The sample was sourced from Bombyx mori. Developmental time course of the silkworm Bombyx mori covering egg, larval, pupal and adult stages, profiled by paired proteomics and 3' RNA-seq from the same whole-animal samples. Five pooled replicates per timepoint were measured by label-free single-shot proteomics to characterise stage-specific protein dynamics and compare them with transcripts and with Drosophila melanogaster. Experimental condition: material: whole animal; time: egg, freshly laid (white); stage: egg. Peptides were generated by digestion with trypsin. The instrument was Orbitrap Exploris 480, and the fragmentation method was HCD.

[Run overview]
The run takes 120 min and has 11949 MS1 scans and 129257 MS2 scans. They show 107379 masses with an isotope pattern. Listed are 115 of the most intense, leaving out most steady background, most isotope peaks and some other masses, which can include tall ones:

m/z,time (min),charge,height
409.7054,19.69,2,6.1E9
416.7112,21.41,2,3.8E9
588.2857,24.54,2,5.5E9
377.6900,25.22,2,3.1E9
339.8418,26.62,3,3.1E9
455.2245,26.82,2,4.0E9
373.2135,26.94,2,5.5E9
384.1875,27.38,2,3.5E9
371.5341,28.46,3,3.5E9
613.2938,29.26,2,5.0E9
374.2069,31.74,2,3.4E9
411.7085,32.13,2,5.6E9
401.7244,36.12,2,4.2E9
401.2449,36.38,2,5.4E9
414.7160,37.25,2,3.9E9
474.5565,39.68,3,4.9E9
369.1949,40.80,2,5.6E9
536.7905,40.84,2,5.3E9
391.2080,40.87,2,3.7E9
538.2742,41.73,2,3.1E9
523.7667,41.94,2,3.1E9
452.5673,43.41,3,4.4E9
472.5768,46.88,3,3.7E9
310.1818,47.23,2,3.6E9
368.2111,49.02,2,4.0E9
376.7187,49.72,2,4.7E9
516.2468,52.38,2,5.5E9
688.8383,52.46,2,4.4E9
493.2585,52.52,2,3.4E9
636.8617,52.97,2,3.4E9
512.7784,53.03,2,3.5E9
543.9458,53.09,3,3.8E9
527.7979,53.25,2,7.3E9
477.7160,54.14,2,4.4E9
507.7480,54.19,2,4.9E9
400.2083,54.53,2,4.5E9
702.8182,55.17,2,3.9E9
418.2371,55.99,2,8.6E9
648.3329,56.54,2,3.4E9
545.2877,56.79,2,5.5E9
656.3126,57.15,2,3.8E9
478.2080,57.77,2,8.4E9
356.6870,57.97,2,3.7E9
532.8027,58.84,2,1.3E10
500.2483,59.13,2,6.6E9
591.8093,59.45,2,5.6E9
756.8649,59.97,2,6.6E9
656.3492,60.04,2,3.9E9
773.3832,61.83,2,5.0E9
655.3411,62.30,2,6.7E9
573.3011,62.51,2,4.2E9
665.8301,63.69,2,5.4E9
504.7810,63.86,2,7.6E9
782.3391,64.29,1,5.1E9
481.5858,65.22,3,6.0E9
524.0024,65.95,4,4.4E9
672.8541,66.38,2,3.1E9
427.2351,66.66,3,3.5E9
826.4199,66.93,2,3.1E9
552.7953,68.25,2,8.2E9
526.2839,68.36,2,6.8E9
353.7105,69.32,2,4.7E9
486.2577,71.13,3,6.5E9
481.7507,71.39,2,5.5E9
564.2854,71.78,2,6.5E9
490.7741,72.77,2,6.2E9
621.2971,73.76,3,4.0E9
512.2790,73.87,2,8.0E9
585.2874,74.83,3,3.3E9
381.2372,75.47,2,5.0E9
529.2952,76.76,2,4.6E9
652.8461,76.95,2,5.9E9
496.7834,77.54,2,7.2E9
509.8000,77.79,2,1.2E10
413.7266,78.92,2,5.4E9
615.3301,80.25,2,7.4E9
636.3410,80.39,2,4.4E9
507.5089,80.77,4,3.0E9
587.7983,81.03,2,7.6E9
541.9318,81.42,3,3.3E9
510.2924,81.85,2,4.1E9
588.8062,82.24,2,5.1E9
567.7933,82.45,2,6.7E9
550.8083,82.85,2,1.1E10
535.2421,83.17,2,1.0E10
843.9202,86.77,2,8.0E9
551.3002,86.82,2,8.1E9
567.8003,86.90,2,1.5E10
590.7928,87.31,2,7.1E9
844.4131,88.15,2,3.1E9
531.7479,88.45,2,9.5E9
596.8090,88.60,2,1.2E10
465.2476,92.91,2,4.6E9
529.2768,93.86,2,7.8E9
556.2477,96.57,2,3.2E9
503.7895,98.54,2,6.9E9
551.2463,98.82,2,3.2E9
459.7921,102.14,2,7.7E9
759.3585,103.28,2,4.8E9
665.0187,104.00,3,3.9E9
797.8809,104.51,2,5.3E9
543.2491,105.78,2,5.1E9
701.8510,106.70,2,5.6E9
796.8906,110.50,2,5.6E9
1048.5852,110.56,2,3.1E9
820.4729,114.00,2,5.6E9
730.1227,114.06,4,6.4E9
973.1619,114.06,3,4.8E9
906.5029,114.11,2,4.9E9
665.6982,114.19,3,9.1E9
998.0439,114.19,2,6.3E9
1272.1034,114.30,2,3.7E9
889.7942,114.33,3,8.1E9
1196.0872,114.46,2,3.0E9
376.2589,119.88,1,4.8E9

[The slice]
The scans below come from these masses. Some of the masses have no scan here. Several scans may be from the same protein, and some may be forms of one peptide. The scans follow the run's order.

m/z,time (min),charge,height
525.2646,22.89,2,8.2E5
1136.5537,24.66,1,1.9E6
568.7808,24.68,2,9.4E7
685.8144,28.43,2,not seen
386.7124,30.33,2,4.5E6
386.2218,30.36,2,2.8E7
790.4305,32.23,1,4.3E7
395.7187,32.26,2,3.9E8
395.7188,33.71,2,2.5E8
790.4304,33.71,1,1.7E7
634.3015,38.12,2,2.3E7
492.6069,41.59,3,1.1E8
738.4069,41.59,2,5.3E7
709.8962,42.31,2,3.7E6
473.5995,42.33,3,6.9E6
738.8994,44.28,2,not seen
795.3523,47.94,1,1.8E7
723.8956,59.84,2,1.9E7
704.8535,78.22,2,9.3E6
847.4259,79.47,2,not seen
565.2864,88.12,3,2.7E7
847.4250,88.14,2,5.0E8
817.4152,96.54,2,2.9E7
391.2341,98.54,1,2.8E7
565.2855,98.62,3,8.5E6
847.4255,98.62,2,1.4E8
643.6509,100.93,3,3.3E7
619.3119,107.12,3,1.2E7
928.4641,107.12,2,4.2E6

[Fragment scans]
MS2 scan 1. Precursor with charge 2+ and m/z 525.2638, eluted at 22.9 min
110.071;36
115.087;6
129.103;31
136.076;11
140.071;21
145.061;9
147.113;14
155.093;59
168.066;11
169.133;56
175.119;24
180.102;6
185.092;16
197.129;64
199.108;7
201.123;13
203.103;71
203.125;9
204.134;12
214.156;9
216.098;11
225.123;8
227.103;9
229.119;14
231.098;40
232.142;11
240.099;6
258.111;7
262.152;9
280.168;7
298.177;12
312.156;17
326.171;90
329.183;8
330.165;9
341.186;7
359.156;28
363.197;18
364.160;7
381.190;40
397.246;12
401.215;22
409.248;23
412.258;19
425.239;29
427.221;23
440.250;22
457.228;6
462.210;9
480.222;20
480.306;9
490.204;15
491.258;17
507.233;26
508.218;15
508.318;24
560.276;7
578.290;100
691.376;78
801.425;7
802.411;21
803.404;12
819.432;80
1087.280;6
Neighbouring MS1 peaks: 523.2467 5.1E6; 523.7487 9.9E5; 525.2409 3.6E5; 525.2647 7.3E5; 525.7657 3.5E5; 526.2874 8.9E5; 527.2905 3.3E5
Annotation: 175.119 [y1 +R] | 262.152 [y2 +S] | 363.197 [y3 +T] | 491.258 [y4 +Q] | 578.290 [y5 +S] | 691.376 [y6 +L] | 819.432 [y7 +Q] | 231.098 [b2 +TE] | 359.156 [b3 +Q] | 560.276 [y5-H2O] | 801.425 [y7-H2O] | 802.411 [y7-NH3] | 401.215 [y7-H2O^2+] | 203.103 [a2] | 329.183 [internal QLS]
ID: TEQLSQTSR
Match confidence: 99%

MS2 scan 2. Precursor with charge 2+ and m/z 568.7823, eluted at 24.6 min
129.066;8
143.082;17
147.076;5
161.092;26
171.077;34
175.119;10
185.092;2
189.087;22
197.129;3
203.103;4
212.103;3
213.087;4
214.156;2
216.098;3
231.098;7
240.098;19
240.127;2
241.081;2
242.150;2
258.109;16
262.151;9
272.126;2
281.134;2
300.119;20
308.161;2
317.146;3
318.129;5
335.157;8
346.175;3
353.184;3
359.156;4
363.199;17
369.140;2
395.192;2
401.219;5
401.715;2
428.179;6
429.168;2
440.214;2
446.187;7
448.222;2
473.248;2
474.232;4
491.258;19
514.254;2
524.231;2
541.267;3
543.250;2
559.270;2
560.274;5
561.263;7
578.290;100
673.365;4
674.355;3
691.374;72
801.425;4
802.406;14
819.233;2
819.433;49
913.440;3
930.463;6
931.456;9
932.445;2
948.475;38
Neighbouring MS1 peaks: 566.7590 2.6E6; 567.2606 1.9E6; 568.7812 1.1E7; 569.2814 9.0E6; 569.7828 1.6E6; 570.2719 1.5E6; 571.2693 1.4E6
Against scan 1, the neutral mass is about 87.04 Da heavier. Recurring here: that scan's y1, y2, y3, y4, y5, y6 and y7. Shifted by that mass: scan 1's b2 to 318.129 (b3 here), b3 to 446.187 (b4 here).
Annotation: 175.119 [y1 +R] | 262.151 [y2 +S] | 363.199 [y3 +T] | 491.258 [y4 +Q] | 578.290 [y5 +S] | 691.374 [y6 +L] | 819.433 [y7 +Q] | 948.475 [y8 +E] | 189.087 [b2 +ST] | 318.129 [b3 +E] | 446.187 [b4 +Q] | 559.270 [b5 +L] | 346.175 [y3-NH3] | 473.248 [y4-H2O] | 474.232 [y4-NH3] | 561.263 [y5-NH3] | 281.134 [y5-NH3^2+] | 673.365 [y6-H2O] | 801.425 [y7-H2O] | 802.406 [y7-NH3] | 401.219 [y7-H2O^2+] | 930.463 [y8-H2O] | 931.456 [y8-NH3] | 171.077 [b2-H2O] | 300.119 [b3-H2O] | 428.179 [b4-H2O] | 541.267 [b5-H2O] | 161.092 [a2] | 203.103 [internal TE-CO] | 213.087 [internal TE-H2O] | 214.156 [internal QL-CO] | 216.098 [internal SQ] | 231.098 [internal TE] | 240.098 [internal EQ-H2O] | 242.150 [internal QL] | 258.109 [internal EQ] | 317.146 [internal SQT] | 359.156 [internal TEQ]
ID: STEQLSQTSR
Match confidence: 99%

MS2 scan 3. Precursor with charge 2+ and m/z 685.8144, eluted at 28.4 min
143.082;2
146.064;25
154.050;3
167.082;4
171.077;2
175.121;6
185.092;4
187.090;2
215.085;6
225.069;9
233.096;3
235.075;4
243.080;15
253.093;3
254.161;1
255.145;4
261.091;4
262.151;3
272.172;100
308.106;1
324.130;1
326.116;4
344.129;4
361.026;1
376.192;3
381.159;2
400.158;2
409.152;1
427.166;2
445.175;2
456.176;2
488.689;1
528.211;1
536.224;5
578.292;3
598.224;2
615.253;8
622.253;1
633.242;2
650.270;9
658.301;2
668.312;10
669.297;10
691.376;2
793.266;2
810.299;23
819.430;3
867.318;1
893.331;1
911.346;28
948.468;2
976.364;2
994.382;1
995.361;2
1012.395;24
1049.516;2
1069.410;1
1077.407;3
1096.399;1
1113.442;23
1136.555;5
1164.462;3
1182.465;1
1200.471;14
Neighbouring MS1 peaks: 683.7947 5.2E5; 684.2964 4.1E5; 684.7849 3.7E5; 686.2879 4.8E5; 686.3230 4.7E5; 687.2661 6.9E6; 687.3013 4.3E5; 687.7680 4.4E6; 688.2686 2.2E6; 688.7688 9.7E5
Compared with scan 2, this peptide measures about 234.06 Da heavier. Shared peaks include scan 2's y1, y2, y5, y6, y7 and y8.
Annotation: 175.121 [y1 +R] | 262.151 [y2 +S] | 578.292 [y5 +SQT] | 691.376 [y6 +L] | 819.430 [y7 +Q] | 948.468 [y8 +E] | 1049.516 [y9 +T] | 1136.555 [y10 +S] | 235.075 [b2 +SM[+15.9949]] | 171.077 [b2-CH4SO]
ID: SM[+15.9949]STEQLSQTSR
Match confidence: 90%

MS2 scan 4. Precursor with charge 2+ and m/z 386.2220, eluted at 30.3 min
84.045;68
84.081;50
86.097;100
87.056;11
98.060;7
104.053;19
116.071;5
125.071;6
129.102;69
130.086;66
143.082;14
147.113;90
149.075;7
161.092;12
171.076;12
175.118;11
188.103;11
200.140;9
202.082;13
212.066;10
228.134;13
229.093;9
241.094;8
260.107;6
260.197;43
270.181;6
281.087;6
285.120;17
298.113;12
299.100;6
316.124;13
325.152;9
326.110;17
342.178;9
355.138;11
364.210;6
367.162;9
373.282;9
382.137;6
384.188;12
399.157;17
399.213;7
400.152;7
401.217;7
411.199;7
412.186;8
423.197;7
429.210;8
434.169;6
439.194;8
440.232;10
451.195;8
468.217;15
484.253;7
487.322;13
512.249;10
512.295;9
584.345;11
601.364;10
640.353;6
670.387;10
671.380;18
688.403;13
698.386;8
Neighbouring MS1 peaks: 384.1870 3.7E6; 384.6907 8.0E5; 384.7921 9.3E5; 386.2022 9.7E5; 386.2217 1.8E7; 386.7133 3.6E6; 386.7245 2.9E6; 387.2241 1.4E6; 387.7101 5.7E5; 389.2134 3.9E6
Annotation: 147.113 [y1 +K] | 260.197 [y2 +I] | 373.282 [y3 +I] | 487.322 [y4 +N] | 601.364 [y5 +N] | 688.403 [y6 +S] | 171.076 [b2 +T[-18.0106]S] | 285.120 [b3 +N] | 399.157 [b4 +N] | 512.249 [b5 +I] | 129.102 [y1-H2O] | 130.086 [y1-NH3] | 584.345 [y5-NH3] | 670.387 [y6-H2O] | 671.380 [y6-NH3] | 382.137 [b4-NH3] | 143.082 [a2] | 484.253 [a5] | 200.140 [internal NI-CO] | 202.082 [internal SN] | 228.134 [internal NI] | 229.093 [internal NN] | 298.113 [internal SNN-H2O] | 316.124 [internal SNN] | 342.178 [internal NNI] | 429.210 [internal SNNI] | 84.081 [immonium K-NH3] | 86.097 [immonium L/I] | 87.056 [immonium N]
ID: T[-18.0106]SNNIIK
Match confidence: 85%

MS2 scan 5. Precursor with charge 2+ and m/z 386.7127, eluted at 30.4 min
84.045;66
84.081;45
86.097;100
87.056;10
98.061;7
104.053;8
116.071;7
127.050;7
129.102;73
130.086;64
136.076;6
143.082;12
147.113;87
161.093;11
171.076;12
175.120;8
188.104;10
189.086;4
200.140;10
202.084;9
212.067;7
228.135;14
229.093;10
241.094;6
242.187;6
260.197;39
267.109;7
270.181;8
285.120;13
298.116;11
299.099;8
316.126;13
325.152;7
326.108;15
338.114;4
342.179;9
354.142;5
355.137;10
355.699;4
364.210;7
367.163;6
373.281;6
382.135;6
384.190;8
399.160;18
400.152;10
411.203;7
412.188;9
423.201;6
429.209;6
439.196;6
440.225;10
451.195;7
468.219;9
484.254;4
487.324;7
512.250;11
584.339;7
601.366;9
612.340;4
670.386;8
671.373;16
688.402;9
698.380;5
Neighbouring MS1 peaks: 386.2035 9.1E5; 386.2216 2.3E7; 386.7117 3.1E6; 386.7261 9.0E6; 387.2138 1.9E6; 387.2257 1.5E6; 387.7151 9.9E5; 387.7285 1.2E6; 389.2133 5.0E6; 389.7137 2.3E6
Annotation: 147.113 [y1 +K] | 260.197 [y2 +I] | 373.281 [y3 +I] | 487.324 [y4 +N] | 584.339 [y5 +N[-17.0265]] | 671.373 [y6 +S] | 189.086 [b2 +TS] | 129.102 [y1-H2O] | 130.086 [y1-NH3] | 242.187 [y2-H2O] | 171.076 [b2-H2O] | 382.135 [b4-H2O] | 161.093 [a2] | 299.099 [internal SN[-17.0265]N] | 325.152 [internal N[-17.0265]NI] | 84.081 [immonium K-NH3] | 86.097 [immonium L/I] | 87.056 [immonium N]
ID: TSN[-17.0265]NIIK
Match confidence: 40%
Other contenders: TSNN[-17.0265]IIK (25%)
Localization is not certain.

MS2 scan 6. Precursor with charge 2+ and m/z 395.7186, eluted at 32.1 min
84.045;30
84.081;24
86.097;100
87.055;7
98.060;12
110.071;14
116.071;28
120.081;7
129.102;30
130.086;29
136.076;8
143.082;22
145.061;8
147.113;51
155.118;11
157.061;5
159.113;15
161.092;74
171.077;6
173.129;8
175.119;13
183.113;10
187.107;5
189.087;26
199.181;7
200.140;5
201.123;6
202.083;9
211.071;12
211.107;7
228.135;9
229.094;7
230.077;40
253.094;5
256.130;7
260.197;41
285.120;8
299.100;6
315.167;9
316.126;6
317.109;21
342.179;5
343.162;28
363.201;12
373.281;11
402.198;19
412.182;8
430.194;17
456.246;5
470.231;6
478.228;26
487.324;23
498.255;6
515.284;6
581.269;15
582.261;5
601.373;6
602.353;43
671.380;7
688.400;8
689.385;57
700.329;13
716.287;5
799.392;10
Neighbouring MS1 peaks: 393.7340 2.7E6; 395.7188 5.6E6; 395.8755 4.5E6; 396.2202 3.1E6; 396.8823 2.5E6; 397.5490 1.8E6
Compared with scan 4, this peptide measures about 18.99 Da heavier. Recurring here: scan 4's y1, y2, y3 and y4.
Annotation: 147.113 [y1 +K] | 260.197 [y2 +I] | 373.281 [y3 +I] | 487.324 [y4 +N] | 602.353 [y5 +N[+0.9840]] | 689.385 [y6 +S] | 189.087 [b2 +TS] | 129.102 [y1-H2O] | 130.086 [y1-NH3] | 671.380 [y6-H2O] | 171.077 [b2-H2O] | 161.092 [a2] | 200.140 [internal NI-CO] | 202.083 [internal N[+0.9840]N-CO] | 228.135 [internal NI] | 230.077 [internal N[+0.9840]N] | 299.100 [internal SN[+0.9840]N-H2O] | 317.109 [internal SN[+0.9840]N] | 343.162 [internal N[+0.9840]NI] | 430.194 [internal SN[+0.9840]NI] | 456.246 [internal N[+0.9840]NII] | 84.081 [immonium K-NH3] | 86.097 [immonium L/I] | 87.055 [immonium N]
ID: TSN[+0.9840]NIIK
Match confidence: 95%
Other contenders: TSNN[+0.9840]IIK (5%)
Localization is not certain.

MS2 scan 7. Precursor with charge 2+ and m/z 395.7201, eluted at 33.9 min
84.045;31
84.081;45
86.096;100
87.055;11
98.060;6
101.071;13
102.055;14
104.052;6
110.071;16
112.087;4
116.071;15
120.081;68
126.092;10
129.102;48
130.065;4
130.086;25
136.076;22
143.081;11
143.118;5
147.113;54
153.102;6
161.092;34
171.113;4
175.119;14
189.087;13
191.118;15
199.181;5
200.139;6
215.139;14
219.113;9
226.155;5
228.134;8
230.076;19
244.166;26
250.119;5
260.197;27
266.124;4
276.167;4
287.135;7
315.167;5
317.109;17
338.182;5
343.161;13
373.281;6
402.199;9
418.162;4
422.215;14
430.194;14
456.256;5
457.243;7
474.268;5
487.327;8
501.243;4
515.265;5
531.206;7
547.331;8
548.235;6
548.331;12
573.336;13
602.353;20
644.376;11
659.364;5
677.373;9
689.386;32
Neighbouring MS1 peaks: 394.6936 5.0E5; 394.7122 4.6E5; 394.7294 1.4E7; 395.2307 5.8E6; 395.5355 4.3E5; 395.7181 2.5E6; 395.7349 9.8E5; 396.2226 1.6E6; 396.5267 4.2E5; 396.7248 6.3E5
Same precursor as scan 6, but 2 min later. The peaks in common include that scan's b2, y1, y2, y3, y4, y5 and y6.
Annotation: 147.113 [y1 +K] | 260.197 [y2 +I] | 373.281 [y3 +I] | 487.327 [y4 +N] | 244.166 [y4^2+] | 602.353 [y5 +N[+0.9840]] | 689.386 [y6 +S] | 189.087 [b2 +TS] | 418.162 [b4 +N[+0.9840]N] | 129.102 [y1-H2O] | 130.086 [y1-NH3] | 161.092 [a2] | 317.109 [internal SN[+0.9840]N] | 343.161 [internal N[+0.9840]NI] | 430.194 [internal SN[+0.9840]NI] | 84.081 [immonium K-NH3] | 86.096 [immonium L/I] | 87.055 [immonium N]
ID: TSN[+0.9840]NIIK
Match confidence: 90%
Other contenders: TSNN[+0.9840]IIK (10%)
Localization is not certain.

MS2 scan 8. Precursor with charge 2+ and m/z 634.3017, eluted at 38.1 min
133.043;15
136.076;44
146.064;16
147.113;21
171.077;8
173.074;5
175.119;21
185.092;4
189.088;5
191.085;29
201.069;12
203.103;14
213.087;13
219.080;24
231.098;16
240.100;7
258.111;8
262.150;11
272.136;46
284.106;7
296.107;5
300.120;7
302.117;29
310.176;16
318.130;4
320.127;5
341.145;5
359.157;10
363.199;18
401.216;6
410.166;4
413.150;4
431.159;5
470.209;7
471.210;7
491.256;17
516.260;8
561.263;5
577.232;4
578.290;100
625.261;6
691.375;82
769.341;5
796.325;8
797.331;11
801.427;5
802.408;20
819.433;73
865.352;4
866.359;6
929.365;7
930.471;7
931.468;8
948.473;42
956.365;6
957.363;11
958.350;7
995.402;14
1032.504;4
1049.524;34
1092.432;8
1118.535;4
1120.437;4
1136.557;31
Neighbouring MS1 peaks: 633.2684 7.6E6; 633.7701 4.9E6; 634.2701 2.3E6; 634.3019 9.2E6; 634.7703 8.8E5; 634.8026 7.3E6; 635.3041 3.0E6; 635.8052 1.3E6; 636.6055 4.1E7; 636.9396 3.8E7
Relative to scan 2, the neutral mass is about 131.04 Da heavier. The peaks in common include scan 2's y1, y2, y3, y4, y5, y6, y7 and y8. Shifted by that mass: that scan's b2 to 320.127 (b3 here), b4 to 577.232 (b5 here).
Annotation: 175.119 [y1 +R] | 262.150 [y2 +S] | 363.199 [y3 +T] | 491.256 [y4 +Q] | 578.290 [y5 +S] | 691.375 [y6 +L] | 819.433 [y7 +Q] | 948.473 [y8 +E] | 1049.524 [y9 +T] | 1136.557 [y10 +S] | 219.080 [b2 +MS] | 320.127 [b3 +T] | 577.232 [b5 +EQ] | 561.263 [y5-NH3] | 801.427 [y7-H2O] | 802.408 [y7-NH3] | 401.216 [y7-H2O^2+] | 930.471 [y8-H2O] | 1032.504 [y9-NH3] | 516.260 [y9-H2O^2+] | 1118.535 [y10-H2O] | 201.069 [b2-H2O] | 302.117 [b3-H2O] | 431.159 [b4-H2O] | 191.085 [a2] | 171.077 [internal ST-H2O] | 189.088 [internal ST] | 203.103 [internal TE-CO] | 213.087 [internal TE-H2O] | 231.098 [internal TE] | 240.100 [internal EQ-H2O] | 258.111 [internal EQ] | 300.120 [internal STE-H2O] | 318.130 [internal STE] | 341.145 [internal TEQ-H2O] | 359.157 [internal TEQ]
ID: MSTEQLSQTSR
Match confidence: 99%

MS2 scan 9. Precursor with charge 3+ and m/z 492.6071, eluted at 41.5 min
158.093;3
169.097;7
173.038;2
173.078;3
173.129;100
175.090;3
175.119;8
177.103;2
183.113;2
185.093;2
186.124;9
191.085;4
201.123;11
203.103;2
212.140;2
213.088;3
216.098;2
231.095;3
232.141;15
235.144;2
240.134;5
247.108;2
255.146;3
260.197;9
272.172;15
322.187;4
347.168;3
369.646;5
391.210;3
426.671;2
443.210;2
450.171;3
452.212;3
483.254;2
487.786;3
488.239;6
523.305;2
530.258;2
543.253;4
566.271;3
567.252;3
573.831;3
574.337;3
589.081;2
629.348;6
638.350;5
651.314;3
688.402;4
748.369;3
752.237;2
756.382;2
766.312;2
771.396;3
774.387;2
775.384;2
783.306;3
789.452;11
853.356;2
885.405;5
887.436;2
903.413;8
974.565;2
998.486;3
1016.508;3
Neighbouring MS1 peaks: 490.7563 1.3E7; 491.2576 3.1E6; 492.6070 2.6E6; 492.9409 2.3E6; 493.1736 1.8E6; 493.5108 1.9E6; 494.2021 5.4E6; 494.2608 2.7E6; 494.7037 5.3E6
Annotation: 260.197 [y2 +IK] | 688.402 [y6] | 789.452 [y7 +T] | 974.565 [y8 +K[+57.0215]] | 487.786 [y8^2+] | 523.305 [y9^2+ +A] | 573.831 [y10^2+ +T] | 638.350 [y11^2+ +E] | 201.123 [b2 +SI] | 629.348 [y11-H2O^2+] | 183.113 [b2-H2O] | 771.396 [b7-NH3] | 173.129 [a2] | 574.337 [y10^2+ isotope]
ID: SIETAK[+57.0215]TSNNIIK
Match confidence: 90%

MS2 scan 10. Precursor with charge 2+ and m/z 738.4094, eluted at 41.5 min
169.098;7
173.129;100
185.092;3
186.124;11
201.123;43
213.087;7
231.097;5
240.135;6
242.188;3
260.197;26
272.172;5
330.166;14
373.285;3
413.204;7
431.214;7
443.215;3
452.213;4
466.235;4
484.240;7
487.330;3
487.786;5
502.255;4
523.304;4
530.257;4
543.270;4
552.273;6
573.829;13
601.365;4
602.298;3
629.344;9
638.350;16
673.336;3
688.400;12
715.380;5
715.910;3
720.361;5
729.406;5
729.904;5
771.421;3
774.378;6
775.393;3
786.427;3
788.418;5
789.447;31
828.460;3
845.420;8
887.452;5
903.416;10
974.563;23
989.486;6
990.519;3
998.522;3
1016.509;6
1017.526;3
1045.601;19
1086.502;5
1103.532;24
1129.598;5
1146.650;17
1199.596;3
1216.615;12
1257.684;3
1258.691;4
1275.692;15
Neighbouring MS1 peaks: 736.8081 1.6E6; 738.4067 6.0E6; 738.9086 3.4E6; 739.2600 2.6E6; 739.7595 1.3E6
The same neutral mass as scan 9, at another charge and at about the same time. Shared peaks include scan 9's y2, y6, y7, y8, y8^2+, y9^2+, y10^2+ and y11^2+.
Annotation: 260.197 [y2 +IK] | 373.285 [y3 +I] | 487.330 [y4 +N] | 601.365 [y5 +N] | 688.400 [y6 +S] | 789.447 [y7 +T] | 974.563 [y8 +K[+57.0215]] | 487.786 [y8^2+] | 1045.601 [y9 +A] | 523.304 [y9^2+] | 1146.650 [y10 +T] | 573.829 [y10^2+] | 1275.692 [y11 +E] | 638.350 [y11^2+] | 201.123 [b2 +SI] | 330.166 [b3 +E] | 431.214 [b4 +T] | 502.255 [b5 +A] | 788.418 [b7 +K[+57.0215]T] | 989.486 [b9 +SN] | 1103.532 [b10 +N] | 552.273 [b10^2+] | 1216.615 [b11 +I] | 242.188 [y2-H2O] | 1257.684 [y11-H2O] | 629.344 [y11-H2O^2+] | 413.204 [b4-H2O] | 484.240 [b5-H2O] | 1086.502 [b10-NH3] | 543.270 [b10-H2O^2+] | 1199.596 [b11-NH3] | 173.129 [a2] | 729.406 [precursor-H2O^2+] | 213.087 [internal ET-H2O] | 231.097 [internal ET] | 729.904 [precursor-H2O^2+ isotope] | 1258.691 [y11-H2O isotope]
ID: SIETAK[+57.0215]TSNNIIK
Match confidence: 90%

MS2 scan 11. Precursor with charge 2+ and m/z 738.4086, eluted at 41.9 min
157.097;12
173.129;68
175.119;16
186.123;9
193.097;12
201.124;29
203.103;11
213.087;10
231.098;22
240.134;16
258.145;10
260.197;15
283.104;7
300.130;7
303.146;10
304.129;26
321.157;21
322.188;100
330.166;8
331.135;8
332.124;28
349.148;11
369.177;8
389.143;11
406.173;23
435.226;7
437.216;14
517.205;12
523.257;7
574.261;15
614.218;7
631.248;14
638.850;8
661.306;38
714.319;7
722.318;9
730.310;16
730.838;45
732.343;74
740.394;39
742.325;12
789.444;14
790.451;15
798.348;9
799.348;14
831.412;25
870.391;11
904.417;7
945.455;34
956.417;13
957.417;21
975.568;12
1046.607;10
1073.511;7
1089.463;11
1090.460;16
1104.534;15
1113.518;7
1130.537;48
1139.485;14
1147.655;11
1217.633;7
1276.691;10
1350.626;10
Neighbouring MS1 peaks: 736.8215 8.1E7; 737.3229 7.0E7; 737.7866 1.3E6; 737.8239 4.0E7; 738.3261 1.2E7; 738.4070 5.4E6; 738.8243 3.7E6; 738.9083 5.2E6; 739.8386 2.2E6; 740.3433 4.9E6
Same neutral mass and time as scan 10, whose b2, b3, y2 and y7 recur. So this is probably the same peptide, though this scan can't settle it alone.
Annotation: nothing assigned
ID: no peptide assigned

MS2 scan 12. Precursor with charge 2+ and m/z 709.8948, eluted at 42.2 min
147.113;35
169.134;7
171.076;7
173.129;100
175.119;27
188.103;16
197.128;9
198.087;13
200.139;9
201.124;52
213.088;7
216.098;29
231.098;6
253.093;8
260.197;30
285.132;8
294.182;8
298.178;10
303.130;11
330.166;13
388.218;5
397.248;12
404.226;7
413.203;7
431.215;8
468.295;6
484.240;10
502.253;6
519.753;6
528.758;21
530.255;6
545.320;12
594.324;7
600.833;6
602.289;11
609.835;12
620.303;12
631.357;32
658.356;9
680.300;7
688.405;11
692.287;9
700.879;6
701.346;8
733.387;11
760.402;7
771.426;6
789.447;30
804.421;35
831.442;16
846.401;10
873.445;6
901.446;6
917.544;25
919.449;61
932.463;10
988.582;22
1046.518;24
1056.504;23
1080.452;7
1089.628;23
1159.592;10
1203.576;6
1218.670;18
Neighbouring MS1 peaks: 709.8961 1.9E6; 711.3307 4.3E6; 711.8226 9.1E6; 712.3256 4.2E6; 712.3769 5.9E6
Compared with scan 9, the neutral mass is about 57.02 Da lighter. Recurring here: scan 9's b2, y2, y6 and y7. Shifted by that mass, divided by the ion's charge: scan 9's y8 to 917.544, y10^2+ to 545.320, y11^2+ to 609.835.
Annotation: 147.113 [y1 +K] | 260.197 [y2 +I] | 688.405 [y6] | 789.447 [y7 +T] | 917.544 [y8 +K] | 988.582 [y9 +A] | 1089.628 [y10 +T] | 545.320 [y10^2+] | 1218.670 [y11 +E] | 609.835 [y11^2+] | 201.124 [b2 +SI] | 330.166 [b3 +E] | 431.215 [b4 +T] | 502.253 [b5 +A] | 932.463 [b9] | 1046.518 [b10 +N] | 1159.592 [b11 +I] | 600.833 [y11-H2O^2+] | 413.203 [b4-H2O] | 484.240 [b5-H2O] | 173.129 [a2] | 200.139 [internal AK] | 213.088 [internal ET-H2O] | 231.098 [internal ET] | 303.130 [internal TSN] | 388.218 [internal AKTS]
ID: SIETAKTSNNIIK
Match confidence: 99%
Looks chimeric with: NTFHDAISETQR (2+, m/z 709.84): 175.119 [y1] | 216.098 [b2] | 404.226 [y3] | 620.303 [y5] | 733.387 [y6] | 804.421 [y7] | 919.449 [y8] | 1056.504 [y9] | 1203.576 [y10]

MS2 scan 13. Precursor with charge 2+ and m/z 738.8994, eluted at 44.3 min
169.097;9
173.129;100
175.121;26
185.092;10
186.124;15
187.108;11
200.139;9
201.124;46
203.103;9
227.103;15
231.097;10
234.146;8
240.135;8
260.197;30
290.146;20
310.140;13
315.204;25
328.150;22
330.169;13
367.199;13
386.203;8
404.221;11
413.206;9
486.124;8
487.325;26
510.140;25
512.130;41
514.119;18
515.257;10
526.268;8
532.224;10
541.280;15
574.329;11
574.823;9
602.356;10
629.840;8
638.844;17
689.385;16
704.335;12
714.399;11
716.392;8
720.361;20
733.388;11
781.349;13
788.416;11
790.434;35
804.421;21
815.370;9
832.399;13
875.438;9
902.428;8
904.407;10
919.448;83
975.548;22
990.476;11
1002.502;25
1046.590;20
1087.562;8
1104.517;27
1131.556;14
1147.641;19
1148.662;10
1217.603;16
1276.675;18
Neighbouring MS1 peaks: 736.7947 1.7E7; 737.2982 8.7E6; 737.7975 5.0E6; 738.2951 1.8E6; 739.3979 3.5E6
Against scan 10, this peptide measures about 0.98 Da heavier. Shared peaks include scan 10's b2, b3, y2 and y4. Moved by the same mass: that scan's b9 to 990.476, b10 to 1104.517, b11 to 1217.603, y8 to 975.548, y9 to 1046.590.
Annotation: 260.197 [y2 +IK] | 487.325 [y4 +NI] | 975.548 [y8] | 1046.590 [y9 +A] | 1147.641 [y10 +T] | 1276.675 [y11 +E] | 638.844 [y11^2+] | 201.124 [b2 +SI] | 330.169 [b3 +E] | 990.476 [b9] | 1104.517 [b10 +N] | 1217.603 [b11 +I] | 629.840 [y11-H2O^2+] | 413.206 [b4-H2O] | 386.203 [b7-H2O^2+] | 173.129 [a2]
ID: SIETAK[+58.0055]TSNNIIK
Match confidence: 70%

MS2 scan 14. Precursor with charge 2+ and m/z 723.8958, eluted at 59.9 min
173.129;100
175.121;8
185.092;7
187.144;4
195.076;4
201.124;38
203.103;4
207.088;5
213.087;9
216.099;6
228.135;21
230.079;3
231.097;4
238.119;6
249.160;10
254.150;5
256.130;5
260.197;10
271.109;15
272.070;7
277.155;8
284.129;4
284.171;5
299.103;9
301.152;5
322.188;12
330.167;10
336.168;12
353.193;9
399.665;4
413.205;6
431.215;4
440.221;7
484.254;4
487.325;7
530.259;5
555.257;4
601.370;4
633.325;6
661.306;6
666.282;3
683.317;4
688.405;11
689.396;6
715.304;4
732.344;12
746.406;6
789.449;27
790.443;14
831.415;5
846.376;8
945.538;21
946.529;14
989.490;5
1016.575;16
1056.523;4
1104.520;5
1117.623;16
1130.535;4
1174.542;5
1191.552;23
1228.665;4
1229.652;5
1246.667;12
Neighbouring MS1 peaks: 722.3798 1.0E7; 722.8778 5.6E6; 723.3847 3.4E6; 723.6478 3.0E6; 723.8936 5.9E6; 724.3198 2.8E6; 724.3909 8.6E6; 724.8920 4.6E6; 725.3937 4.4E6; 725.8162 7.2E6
Against scan 12, the neutral mass is about 28.00 Da heavier. The peaks in common include scan 12's b2, b3, b4, y2, y6 and y7. Moved by the same mass: that scan's y8 to 945.538, y9 to 1016.575, y10 to 1117.623, y11 to 1246.667.
Annotation: 260.197 [y2 +IK] | 487.325 [y4 +NI] | 601.370 [y5 +N] | 688.405 [y6 +S] | 789.449 [y7 +T] | 945.538 [y8 +K[+27.9949]] | 1016.575 [y9 +A] | 1117.623 [y10 +T] | 1246.667 [y11 +E] | 201.124 [b2 +SI] | 330.167 [b3 +E] | 431.215 [b4 +T] | 1228.665 [y11-H2O] | 413.205 [b4-H2O] | 173.129 [a2] | 203.103 [internal ET-CO] | 213.087 [internal ET-H2O] | 228.135 [internal AK[+27.9949]] | 231.097 [internal ET]
ID: SIETAK[+27.9949]TSNNIIK
Match confidence: 90%

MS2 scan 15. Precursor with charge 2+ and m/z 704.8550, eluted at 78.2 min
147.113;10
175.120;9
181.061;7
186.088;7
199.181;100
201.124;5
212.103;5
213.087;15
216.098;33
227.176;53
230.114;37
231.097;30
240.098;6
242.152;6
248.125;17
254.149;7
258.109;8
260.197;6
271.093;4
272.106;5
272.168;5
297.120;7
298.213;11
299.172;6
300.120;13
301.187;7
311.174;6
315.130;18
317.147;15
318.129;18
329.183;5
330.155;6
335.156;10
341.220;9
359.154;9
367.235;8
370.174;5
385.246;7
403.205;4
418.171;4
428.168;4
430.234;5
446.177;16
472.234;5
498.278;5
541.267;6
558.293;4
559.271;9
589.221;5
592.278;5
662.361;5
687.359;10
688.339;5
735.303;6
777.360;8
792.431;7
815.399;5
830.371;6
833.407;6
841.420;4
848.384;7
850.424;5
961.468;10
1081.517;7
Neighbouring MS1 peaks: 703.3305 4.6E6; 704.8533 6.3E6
Annotation: 248.125 [y2 +QT] | 335.156 [y3 +S] | 227.176 [b2 +LI] | 298.213 [b3 +A] | 385.246 [b4 +S] | 833.407 [b8] | 961.468 [b9 +Q] | 230.114 [y2-H2O] | 231.097 [y2-NH3] | 317.147 [y3-H2O] | 318.129 [y3-NH3] | 430.234 [y4-H2O] | 558.293 [y5-H2O] | 559.271 [y5-NH3] | 367.235 [b4-H2O] | 498.278 [b5-H2O] | 815.399 [b8-H2O] | 199.181 [a2] | 201.124 [internal LS] | 216.098 [internal SQ] | 240.098 [internal EQ-H2O] | 242.152 [internal QL] | 258.109 [internal EQ] | 311.174 [internal QLS-H2O] | 329.183 [internal QLS] | 359.154 [internal TEQ]
ID: LIASMSTEQLSQT
Match confidence: 99%

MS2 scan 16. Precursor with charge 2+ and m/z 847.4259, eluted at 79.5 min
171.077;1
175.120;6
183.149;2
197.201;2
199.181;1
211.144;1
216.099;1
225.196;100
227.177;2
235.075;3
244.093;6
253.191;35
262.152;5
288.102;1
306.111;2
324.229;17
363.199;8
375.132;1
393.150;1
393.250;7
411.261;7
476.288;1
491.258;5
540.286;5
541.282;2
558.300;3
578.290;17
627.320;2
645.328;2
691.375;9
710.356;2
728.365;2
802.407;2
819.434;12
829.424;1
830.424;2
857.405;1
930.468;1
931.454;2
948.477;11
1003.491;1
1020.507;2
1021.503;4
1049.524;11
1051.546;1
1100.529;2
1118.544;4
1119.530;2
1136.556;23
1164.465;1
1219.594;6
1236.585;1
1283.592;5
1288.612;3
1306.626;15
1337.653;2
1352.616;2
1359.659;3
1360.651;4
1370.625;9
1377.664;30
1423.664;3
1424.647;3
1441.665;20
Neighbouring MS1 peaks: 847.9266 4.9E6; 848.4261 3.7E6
Relative to scan 3, the neutral mass is about 323.22 Da heavier. Shared peaks include that scan's y1, y2, y5, y6, y7, y8, y9 and y10. Moved by the same mass: that scan's b2 to 558.300 (b5 here).
Annotation: 175.120 [y1 +R] | 262.152 [y2 +S] | 363.199 [y3 +T] | 491.258 [y4 +Q] | 578.290 [y5 +S] | 691.375 [y6 +L] | 819.434 [y7 +Q] | 948.477 [y8 +E] | 1049.524 [y9 +T] | 1136.556 [y10 +S] | 1283.592 [y11 +M[+15.9949]] | 1370.625 [y12 +S] | 1441.665 [y13 +A] | 253.191 [b2 +[+26.0157]-LI] | 324.229 [b3 +A] | 411.261 [b4 +S] | 558.300 [b5 +M[+15.9949]] | 645.328 [b6 +S] | 802.407 [y7-NH3] | 930.468 [y8-H2O] | 931.454 [y8-NH3] | 1118.544 [y10-H2O] | 1119.530 [y10-NH3] | 1219.594 [y11-CH4SO] | 1306.626 [y12-CH4SO] | 1352.616 [y12-H2O] | 1377.664 [y13-CH4SO] | 1423.664 [y13-H2O] | 1424.647 [y13-NH3] | 393.250 [b4-H2O] | 540.286 [b5-H2O] | 627.320 [b6-H2O] | 728.365 [b7-H2O] | 857.405 [b8-H2O] | 225.196 [a2] | 216.099 [internal SQ] | 235.075 [internal SM[+15.9949]] | 288.102 [internal ASM[+15.9949]-H2O] | 306.111 [internal ASM[+15.9949]]
ID: [+26.0157]-LIASM[+15.9949]STEQLSQTSR
Match confidence: 60%

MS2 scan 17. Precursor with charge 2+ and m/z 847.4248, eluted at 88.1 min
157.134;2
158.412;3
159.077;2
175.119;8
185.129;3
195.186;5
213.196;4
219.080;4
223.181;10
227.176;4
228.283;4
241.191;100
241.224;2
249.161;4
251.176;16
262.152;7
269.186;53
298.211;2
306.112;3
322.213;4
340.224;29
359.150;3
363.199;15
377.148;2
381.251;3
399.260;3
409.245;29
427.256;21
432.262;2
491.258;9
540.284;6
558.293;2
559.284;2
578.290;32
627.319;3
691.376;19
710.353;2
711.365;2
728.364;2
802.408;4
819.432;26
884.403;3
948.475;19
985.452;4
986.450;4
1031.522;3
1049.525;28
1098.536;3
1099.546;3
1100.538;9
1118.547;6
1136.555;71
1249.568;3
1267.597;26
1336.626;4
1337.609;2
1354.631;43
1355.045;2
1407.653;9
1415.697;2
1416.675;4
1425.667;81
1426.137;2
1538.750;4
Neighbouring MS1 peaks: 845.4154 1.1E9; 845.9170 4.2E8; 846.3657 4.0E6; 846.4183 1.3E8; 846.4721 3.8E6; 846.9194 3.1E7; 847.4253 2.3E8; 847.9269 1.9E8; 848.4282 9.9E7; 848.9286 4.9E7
Compared with scan 8, the neutral mass is about 426.25 Da heavier. Shared peaks include scan 8's y3, y4, y5, y6, y7, y8, y9 and y10.
Annotation: 175.119 [y1 +R] | 262.152 [y2 +S] | 363.199 [y3 +T] | 491.258 [y4 +Q] | 578.290 [y5 +S] | 691.376 [y6 +L] | 819.432 [y7 +Q] | 948.475 [y8 +E] | 1049.525 [y9 +T] | 1136.555 [y10 +S] | 1267.597 [y11 +M] | 1354.631 [y12 +S] | 1425.667 [y13 +A] | 1538.750 [y14 +I] | 269.186 [b2 +[+42.0106]-LI] | 340.224 [b3 +A] | 427.256 [b4 +S] | 558.293 [b5 +M] | 802.408 [y7-NH3] | 1031.522 [y9-H2O] | 1118.547 [y10-H2O] | 1336.626 [y12-H2O] | 1337.609 [y12-NH3] | 1407.653 [y13-H2O] | 251.176 [b2-H2O] | 322.213 [b3-H2O] | 409.245 [b4-H2O] | 540.284 [b5-H2O] | 627.319 [b6-H2O] | 728.364 [b7-H2O] | 986.450 [b9-NH3] | 241.191 [a2] | 399.260 [a4] | 157.134 [internal IA-CO] | 159.077 [internal AS] | 185.129 [internal IA] | 219.080 [internal SM] | 306.112 [internal SMS] | 377.148 [internal ASMS]
ID: [+42.0106]-LIASMSTEQLSQTSR
Match confidence: 60%

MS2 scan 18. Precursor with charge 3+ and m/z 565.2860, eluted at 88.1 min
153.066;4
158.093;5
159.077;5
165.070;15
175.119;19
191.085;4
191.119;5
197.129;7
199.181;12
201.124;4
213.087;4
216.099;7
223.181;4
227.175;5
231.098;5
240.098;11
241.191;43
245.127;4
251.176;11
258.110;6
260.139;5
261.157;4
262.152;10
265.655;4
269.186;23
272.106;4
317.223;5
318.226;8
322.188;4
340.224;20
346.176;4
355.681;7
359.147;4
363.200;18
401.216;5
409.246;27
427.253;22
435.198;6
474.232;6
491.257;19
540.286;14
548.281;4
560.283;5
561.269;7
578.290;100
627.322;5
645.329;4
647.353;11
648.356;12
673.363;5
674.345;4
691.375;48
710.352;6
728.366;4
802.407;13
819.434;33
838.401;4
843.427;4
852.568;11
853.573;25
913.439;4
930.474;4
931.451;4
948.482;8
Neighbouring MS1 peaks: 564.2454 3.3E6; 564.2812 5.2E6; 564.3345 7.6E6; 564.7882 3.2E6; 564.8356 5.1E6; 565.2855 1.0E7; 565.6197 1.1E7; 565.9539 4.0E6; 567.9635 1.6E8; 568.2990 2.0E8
Compared with scan 8, the neutral mass is about 426.25 Da heavier. Recurring here: that scan's y1, y2, y3, y4, y5, y6, y7 and y8. Moved by the same mass: scan 8's b2 to 645.329 (b6 here).
Annotation: 175.119 [y1 +R] | 262.152 [y2 +S] | 363.200 [y3 +T] | 491.257 [y4 +Q] | 578.290 [y5 +S] | 691.375 [y6 +L] | 819.434 [y7 +Q] | 948.482 [y8 +E] | 269.186 [b2 +[+42.0106]-LI] | 340.224 [b3 +A] | 427.253 [b4 +S] | 645.329 [b6 +MS] | 158.093 [y1-NH3] | 245.127 [y2-NH3] | 346.176 [y3-NH3] | 474.232 [y4-NH3] | 560.283 [y5-H2O] | 561.269 [y5-NH3] | 673.363 [y6-H2O] | 674.345 [y6-NH3] | 802.407 [y7-NH3] | 401.216 [y7-H2O^2+] | 930.474 [y8-H2O] | 931.451 [y8-NH3] | 251.176 [b2-H2O] | 409.246 [b4-H2O] | 540.286 [b5-H2O] | 627.322 [b6-H2O] | 728.366 [b7-H2O] | 241.191 [a2] | 159.077 [internal AS] | 201.124 [internal LS] | 213.087 [internal TE-H2O] | 216.099 [internal SQ] | 231.098 [internal TE] | 240.098 [internal EQ-H2O] | 258.110 [internal EQ]
ID: [+42.0106]-LIASMSTEQLSQTSR
Match confidence: 90%

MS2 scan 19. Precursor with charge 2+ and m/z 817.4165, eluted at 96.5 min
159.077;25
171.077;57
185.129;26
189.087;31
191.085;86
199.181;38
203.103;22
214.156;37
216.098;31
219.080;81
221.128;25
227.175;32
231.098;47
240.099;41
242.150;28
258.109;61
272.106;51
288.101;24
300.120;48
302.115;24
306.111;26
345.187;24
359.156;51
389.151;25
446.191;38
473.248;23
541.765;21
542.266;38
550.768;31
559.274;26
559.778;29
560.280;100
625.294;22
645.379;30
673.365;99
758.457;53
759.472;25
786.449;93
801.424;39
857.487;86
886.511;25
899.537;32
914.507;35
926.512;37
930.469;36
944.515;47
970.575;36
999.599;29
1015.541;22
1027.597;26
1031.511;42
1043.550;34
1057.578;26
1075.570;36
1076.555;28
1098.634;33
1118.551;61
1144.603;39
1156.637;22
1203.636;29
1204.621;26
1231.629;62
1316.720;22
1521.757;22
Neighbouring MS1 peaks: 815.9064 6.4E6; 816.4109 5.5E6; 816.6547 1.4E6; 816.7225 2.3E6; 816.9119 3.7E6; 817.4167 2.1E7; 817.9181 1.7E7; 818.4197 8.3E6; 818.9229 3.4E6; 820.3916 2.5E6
Annotation: 345.187 [y3 +T[-18.0106]SR] | 473.248 [y4 +Q] | 560.280 [y5 +S] | 673.365 [y6 +L] | 801.424 [y7 +Q] | 930.469 [y8 +E] | 1031.511 [y9 +T] | 1118.551 [y10 +S] | 559.778 [y10^2+] | 625.294 [y11^2+ +M] | 227.175 [b2 +LI] | 542.266 [y5-H2O] | 550.768 [y10-H2O^2+] | 199.181 [a2] | 288.101 [internal SMS-H2O] | 306.111 [internal SMS] | 359.156 [internal TEQ] | 446.191 [internal STEQ]
ID: LIASMSTEQLSQT[-18.0106]SR
Match confidence: 45%
Other contenders: LIASMSTEQLSQTS[-18.0106]R (40%)
Localization is not certain.

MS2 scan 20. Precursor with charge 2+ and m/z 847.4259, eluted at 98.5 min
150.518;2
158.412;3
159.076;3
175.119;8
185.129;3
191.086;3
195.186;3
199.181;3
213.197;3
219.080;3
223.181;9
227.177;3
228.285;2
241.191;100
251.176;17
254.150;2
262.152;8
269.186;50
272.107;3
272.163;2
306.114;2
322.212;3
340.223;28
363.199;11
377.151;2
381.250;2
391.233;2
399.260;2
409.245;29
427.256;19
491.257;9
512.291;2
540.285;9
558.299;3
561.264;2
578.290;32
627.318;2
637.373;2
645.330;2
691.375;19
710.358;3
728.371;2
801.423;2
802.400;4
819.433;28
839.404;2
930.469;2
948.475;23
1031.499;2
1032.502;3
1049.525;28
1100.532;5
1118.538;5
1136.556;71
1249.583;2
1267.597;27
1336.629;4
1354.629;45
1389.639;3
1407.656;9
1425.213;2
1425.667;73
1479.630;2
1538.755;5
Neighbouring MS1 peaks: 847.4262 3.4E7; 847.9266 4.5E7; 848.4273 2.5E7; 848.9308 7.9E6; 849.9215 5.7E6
Same neutral mass as scan 18, in a different charge state, but 10 min later. The peaks in common include scan 18's y1, y2, y3, y4, y5, y6, y7 and y8.
Annotation: 175.119 [y1 +R] | 262.152 [y2 +S] | 363.199 [y3 +T] | 491.257 [y4 +Q] | 578.290 [y5 +S] | 691.375 [y6 +L] | 819.433 [y7 +Q] | 948.475 [y8 +E] | 1049.525 [y9 +T] | 1136.556 [y10 +S] | 1267.597 [y11 +M] | 1354.629 [y12 +S] | 1425.667 [y13 +A] | 1538.755 [y14 +I] | 269.186 [b2 +[+42.0106]-LI] | 340.223 [b3 +A] | 427.256 [b4 +S] | 558.299 [b5 +M] | 645.330 [b6 +S] | 561.264 [y5-NH3] | 801.423 [y7-H2O] | 802.400 [y7-NH3] | 930.469 [y8-H2O] | 1032.502 [y9-NH3] | 1118.538 [y10-H2O] | 1249.583 [y11-H2O] | 1336.629 [y12-H2O] | 1407.656 [y13-H2O] | 251.176 [b2-H2O] | 322.212 [b3-H2O] | 409.245 [b4-H2O] | 540.285 [b5-H2O] | 627.318 [b6-H2O] | 728.371 [b7-H2O] | 241.191 [a2] | 399.260 [a4] | 159.076 [internal AS] | 185.129 [internal IA] | 191.086 [internal SM-CO] | 219.080 [internal SM] | 254.150 [internal IAS-H2O] | 272.163 [internal IAS] | 306.114 [internal SMS] | 377.151 [internal ASMS]
ID: [+42.0106]-LIASMSTEQLSQTSR
Match confidence: 75%

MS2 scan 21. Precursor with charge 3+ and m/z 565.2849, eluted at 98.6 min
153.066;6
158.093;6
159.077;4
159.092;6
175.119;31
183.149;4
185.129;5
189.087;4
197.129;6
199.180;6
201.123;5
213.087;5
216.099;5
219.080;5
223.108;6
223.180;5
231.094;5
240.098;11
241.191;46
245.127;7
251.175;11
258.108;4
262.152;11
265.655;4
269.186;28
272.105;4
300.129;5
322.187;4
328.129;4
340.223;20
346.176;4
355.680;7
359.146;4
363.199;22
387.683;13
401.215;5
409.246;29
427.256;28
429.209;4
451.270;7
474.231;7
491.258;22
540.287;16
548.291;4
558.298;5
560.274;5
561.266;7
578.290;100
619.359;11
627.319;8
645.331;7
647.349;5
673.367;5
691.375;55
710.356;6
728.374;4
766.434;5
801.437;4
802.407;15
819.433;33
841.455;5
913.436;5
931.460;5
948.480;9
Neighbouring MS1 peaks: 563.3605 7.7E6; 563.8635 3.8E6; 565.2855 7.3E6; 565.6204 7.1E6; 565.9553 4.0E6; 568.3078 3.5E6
The same precursor as scan 18, but 10 min later. Recurring here: scan 18's y1, y2, y3, y4, y5, y6, y7 and y8.
Annotation: 175.119 [y1 +R] | 262.152 [y2 +S] | 363.199 [y3 +T] | 491.258 [y4 +Q] | 578.290 [y5 +S] | 691.375 [y6 +L] | 819.433 [y7 +Q] | 948.480 [y8 +E] | 269.186 [b2 +[+42.0106]-LI] | 340.223 [b3 +A] | 427.256 [b4 +S] | 558.298 [b5 +M] | 645.331 [b6 +S] | 158.093 [y1-NH3] | 245.127 [y2-NH3] | 346.176 [y3-NH3] | 474.231 [y4-NH3] | 560.274 [y5-H2O] | 561.266 [y5-NH3] | 673.367 [y6-H2O] | 802.407 [y7-NH3] | 401.215 [y7-H2O^2+] | 251.175 [b2-H2O] | 409.246 [b4-H2O] | 540.287 [b5-H2O] | 627.319 [b6-H2O] | 241.191 [a2] | 159.077 [internal AS] | 185.129 [internal IA] | 189.087 [internal ST] | 201.123 [internal LS] | 216.099 [internal SQ] | 219.080 [internal SM] | 240.098 [internal EQ-H2O] | 258.108 [internal EQ]
ID: [+42.0106]-LIASMSTEQLSQTSR
Match confidence: 90%

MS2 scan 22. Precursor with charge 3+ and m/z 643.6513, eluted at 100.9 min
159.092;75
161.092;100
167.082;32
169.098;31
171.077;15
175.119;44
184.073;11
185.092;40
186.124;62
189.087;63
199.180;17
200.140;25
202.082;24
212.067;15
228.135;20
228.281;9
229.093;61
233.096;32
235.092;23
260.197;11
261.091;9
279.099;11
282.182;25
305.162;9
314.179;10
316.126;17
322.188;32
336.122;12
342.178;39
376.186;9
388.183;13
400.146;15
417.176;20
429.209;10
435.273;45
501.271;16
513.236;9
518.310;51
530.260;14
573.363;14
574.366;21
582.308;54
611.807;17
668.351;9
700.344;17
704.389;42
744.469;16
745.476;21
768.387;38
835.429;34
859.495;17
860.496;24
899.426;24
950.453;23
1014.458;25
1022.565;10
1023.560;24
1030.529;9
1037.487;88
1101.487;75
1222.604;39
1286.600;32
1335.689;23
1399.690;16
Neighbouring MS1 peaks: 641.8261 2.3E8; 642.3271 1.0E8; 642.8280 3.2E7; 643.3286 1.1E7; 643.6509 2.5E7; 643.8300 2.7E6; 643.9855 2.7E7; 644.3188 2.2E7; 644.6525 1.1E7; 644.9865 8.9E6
Annotation: 175.119 [y1 +R] | 322.188 [y2 +F] | 435.273 [y3 +I] | 582.308 [y4 +M[+15.9949]] | 768.387 [y5 +W] | 899.426 [y6 +M] | 1014.458 [y7 +D] | 1101.487 [y8 +S] | 1286.600 [y9 +K[+57.0215]] | 1399.690 [y10 +I] | 700.344 [y10^2+] | 189.087 [b2 +TS] | 417.176 [b4 +NN] | 530.260 [b5 +I] | 305.162 [y2-NH3] | 518.310 [y4-CH4SO] | 704.389 [y5-CH4SO] | 376.186 [y5-NH3^2+] | 835.429 [y6-CH4SO] | 950.453 [y7-CH4SO] | 1037.487 [y8-CH4SO] | 1222.604 [y9-CH4SO] | 1335.689 [y10-CH4SO] | 668.351 [y10-CH4SO^2+] | 171.077 [b2-H2O] | 400.146 [b4-NH3] | 513.236 [b5-NH3] | 161.092 [a2] | 184.073 [internal SN-H2O] | 200.140 [internal NI-CO] | 202.082 [internal SN] | 228.135 [internal NI] | 229.093 [internal NN] | 316.126 [internal SNN] | 342.178 [internal NNI] | 388.183 [internal K[+57.0215]SD] | 429.209 [internal SNNI] | 501.271 [internal IK[+57.0215]SD] | 159.092 [immonium W]
ID: TSNNIIK[+57.0215]SDMWM[+15.9949]IFR
Match confidence: 75%

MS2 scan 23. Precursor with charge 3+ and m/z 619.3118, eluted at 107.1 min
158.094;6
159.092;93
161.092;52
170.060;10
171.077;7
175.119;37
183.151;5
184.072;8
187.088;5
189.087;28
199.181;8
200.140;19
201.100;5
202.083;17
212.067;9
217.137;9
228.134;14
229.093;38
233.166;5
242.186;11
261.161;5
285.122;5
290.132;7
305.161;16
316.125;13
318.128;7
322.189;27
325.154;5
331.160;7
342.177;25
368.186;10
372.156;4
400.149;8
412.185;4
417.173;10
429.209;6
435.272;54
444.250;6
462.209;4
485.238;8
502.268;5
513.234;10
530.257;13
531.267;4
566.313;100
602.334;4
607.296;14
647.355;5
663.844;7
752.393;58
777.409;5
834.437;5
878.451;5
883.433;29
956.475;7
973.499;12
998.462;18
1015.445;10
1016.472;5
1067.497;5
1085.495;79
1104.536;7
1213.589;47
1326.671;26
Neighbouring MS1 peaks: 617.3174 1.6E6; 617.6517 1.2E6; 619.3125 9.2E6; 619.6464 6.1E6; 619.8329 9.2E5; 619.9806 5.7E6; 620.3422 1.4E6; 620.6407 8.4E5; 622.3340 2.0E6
Annotation: 175.119 [y1 +R] | 322.189 [y2 +F] | 435.272 [y3 +I] | 566.313 [y4 +M] | 752.393 [y5 +W] | 883.433 [y6 +M] | 998.462 [y7 +D] | 1085.495 [y8 +S] | 1213.589 [y9 +K] | 607.296 [y9^2+] | 1326.671 [y10 +I] | 663.844 [y10^2+] | 777.409 [y12^2+ +NI] | 189.087 [b2 +TS] | 417.173 [b4 +NN] | 530.257 [b5 +I] | 973.499 [b9] | 1104.536 [b10 +M] | 158.094 [y1-NH3] | 305.161 [y2-NH3] | 368.186 [y5-NH3^2+] | 171.077 [b2-H2O] | 285.122 [b3-H2O] | 400.149 [b4-NH3] | 513.234 [b5-NH3] | 956.475 [b9-NH3] | 161.092 [a2] | 184.072 [internal SN-H2O] | 200.140 [internal NI-CO] | 201.100 [internal NN-CO] | 202.083 [internal SN] | 228.134 [internal NI] | 229.093 [internal NN] | 233.166 [internal IF-CO] | 242.186 [internal IK] | 261.161 [internal IF] | 290.132 [internal MW-CO] | 316.125 [internal SNN] | 318.128 [internal MW] | 331.160 [internal KSD] | 342.177 [internal NNI] | 429.209 [internal SNNI] | 159.092 [immonium W]
ID: TSNNIIKSDMWMIFR
Match confidence: 99%

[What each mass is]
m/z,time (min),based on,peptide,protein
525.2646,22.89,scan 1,TEQLSQTSR,VG
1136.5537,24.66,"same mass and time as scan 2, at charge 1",STEQLSQTSR,VG
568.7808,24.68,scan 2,STEQLSQTSR,VG
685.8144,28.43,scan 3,SM[+15.9949]STEQLSQTSR,VG
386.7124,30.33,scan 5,TSN[-17.0265]NIIK (only a guess),"VG, if the peptide is right"
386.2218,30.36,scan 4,T[-18.0106]SNNIIK,VG
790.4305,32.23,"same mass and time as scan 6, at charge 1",TSN[+0.9840]NIIK (site uncertain),VG
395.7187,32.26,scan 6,TSN[+0.9840]NIIK (site uncertain),VG
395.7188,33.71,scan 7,TSN[+0.9840]NIIK (site uncertain),VG
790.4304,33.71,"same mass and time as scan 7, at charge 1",TSN[+0.9840]NIIK (site uncertain),VG
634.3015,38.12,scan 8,MSTEQLSQTSR,VG
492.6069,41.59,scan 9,SIETAK[+57.0215]TSNNIIK,VG
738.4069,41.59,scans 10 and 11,SIETAK[+57.0215]TSNNIIK,VG
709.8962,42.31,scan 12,SIETAKTSNNIIK,VG
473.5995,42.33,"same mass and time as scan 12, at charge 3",SIETAKTSNNIIK,VG
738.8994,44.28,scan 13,SIETAK[+58.0055]TSNNIIK (uncertain),"VG, if the peptide is right"
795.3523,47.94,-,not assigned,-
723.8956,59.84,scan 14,SIETAK[+27.9949]TSNNIIK,VG
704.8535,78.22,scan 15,LIASMSTEQLSQT,VG
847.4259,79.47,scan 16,[+26.0157]-LIASM[+15.9949]STEQLSQTSR (uncertain),"VG, if the peptide is right"
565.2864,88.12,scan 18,[+42.0106]-LIASMSTEQLSQTSR,VG
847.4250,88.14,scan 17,[+42.0106]-LIASMSTEQLSQTSR (uncertain),"VG, if the peptide is right"
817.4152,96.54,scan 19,LIASMSTEQLSQT[-18.0106]SR (site uncertain),VG
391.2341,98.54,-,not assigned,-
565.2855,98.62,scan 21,[+42.0106]-LIASMSTEQLSQTSR,VG
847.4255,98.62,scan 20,[+42.0106]-LIASMSTEQLSQTSR (uncertain),"VG, if the peptide is right"
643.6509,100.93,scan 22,TSNNIIK[+57.0215]SDMWM[+15.9949]IFR (uncertain),"VG, if the peptide is right"
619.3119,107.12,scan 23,TSNNIIKSDMWMIFR,VG
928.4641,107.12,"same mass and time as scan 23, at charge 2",TSNNIIKSDMWMIFR,VG

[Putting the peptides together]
- Scans 1, 2, 3, 4, 6, 7, 8, 9, 10, 12, 14, 15, 18, 19, 21 and 23: 9 peptides of Vitellogenin (VG, Q27309). These scans cover residues 467-502 of its 1782 residues. Scans 5, 13, 16, 17, 20 and 22 may belong here too.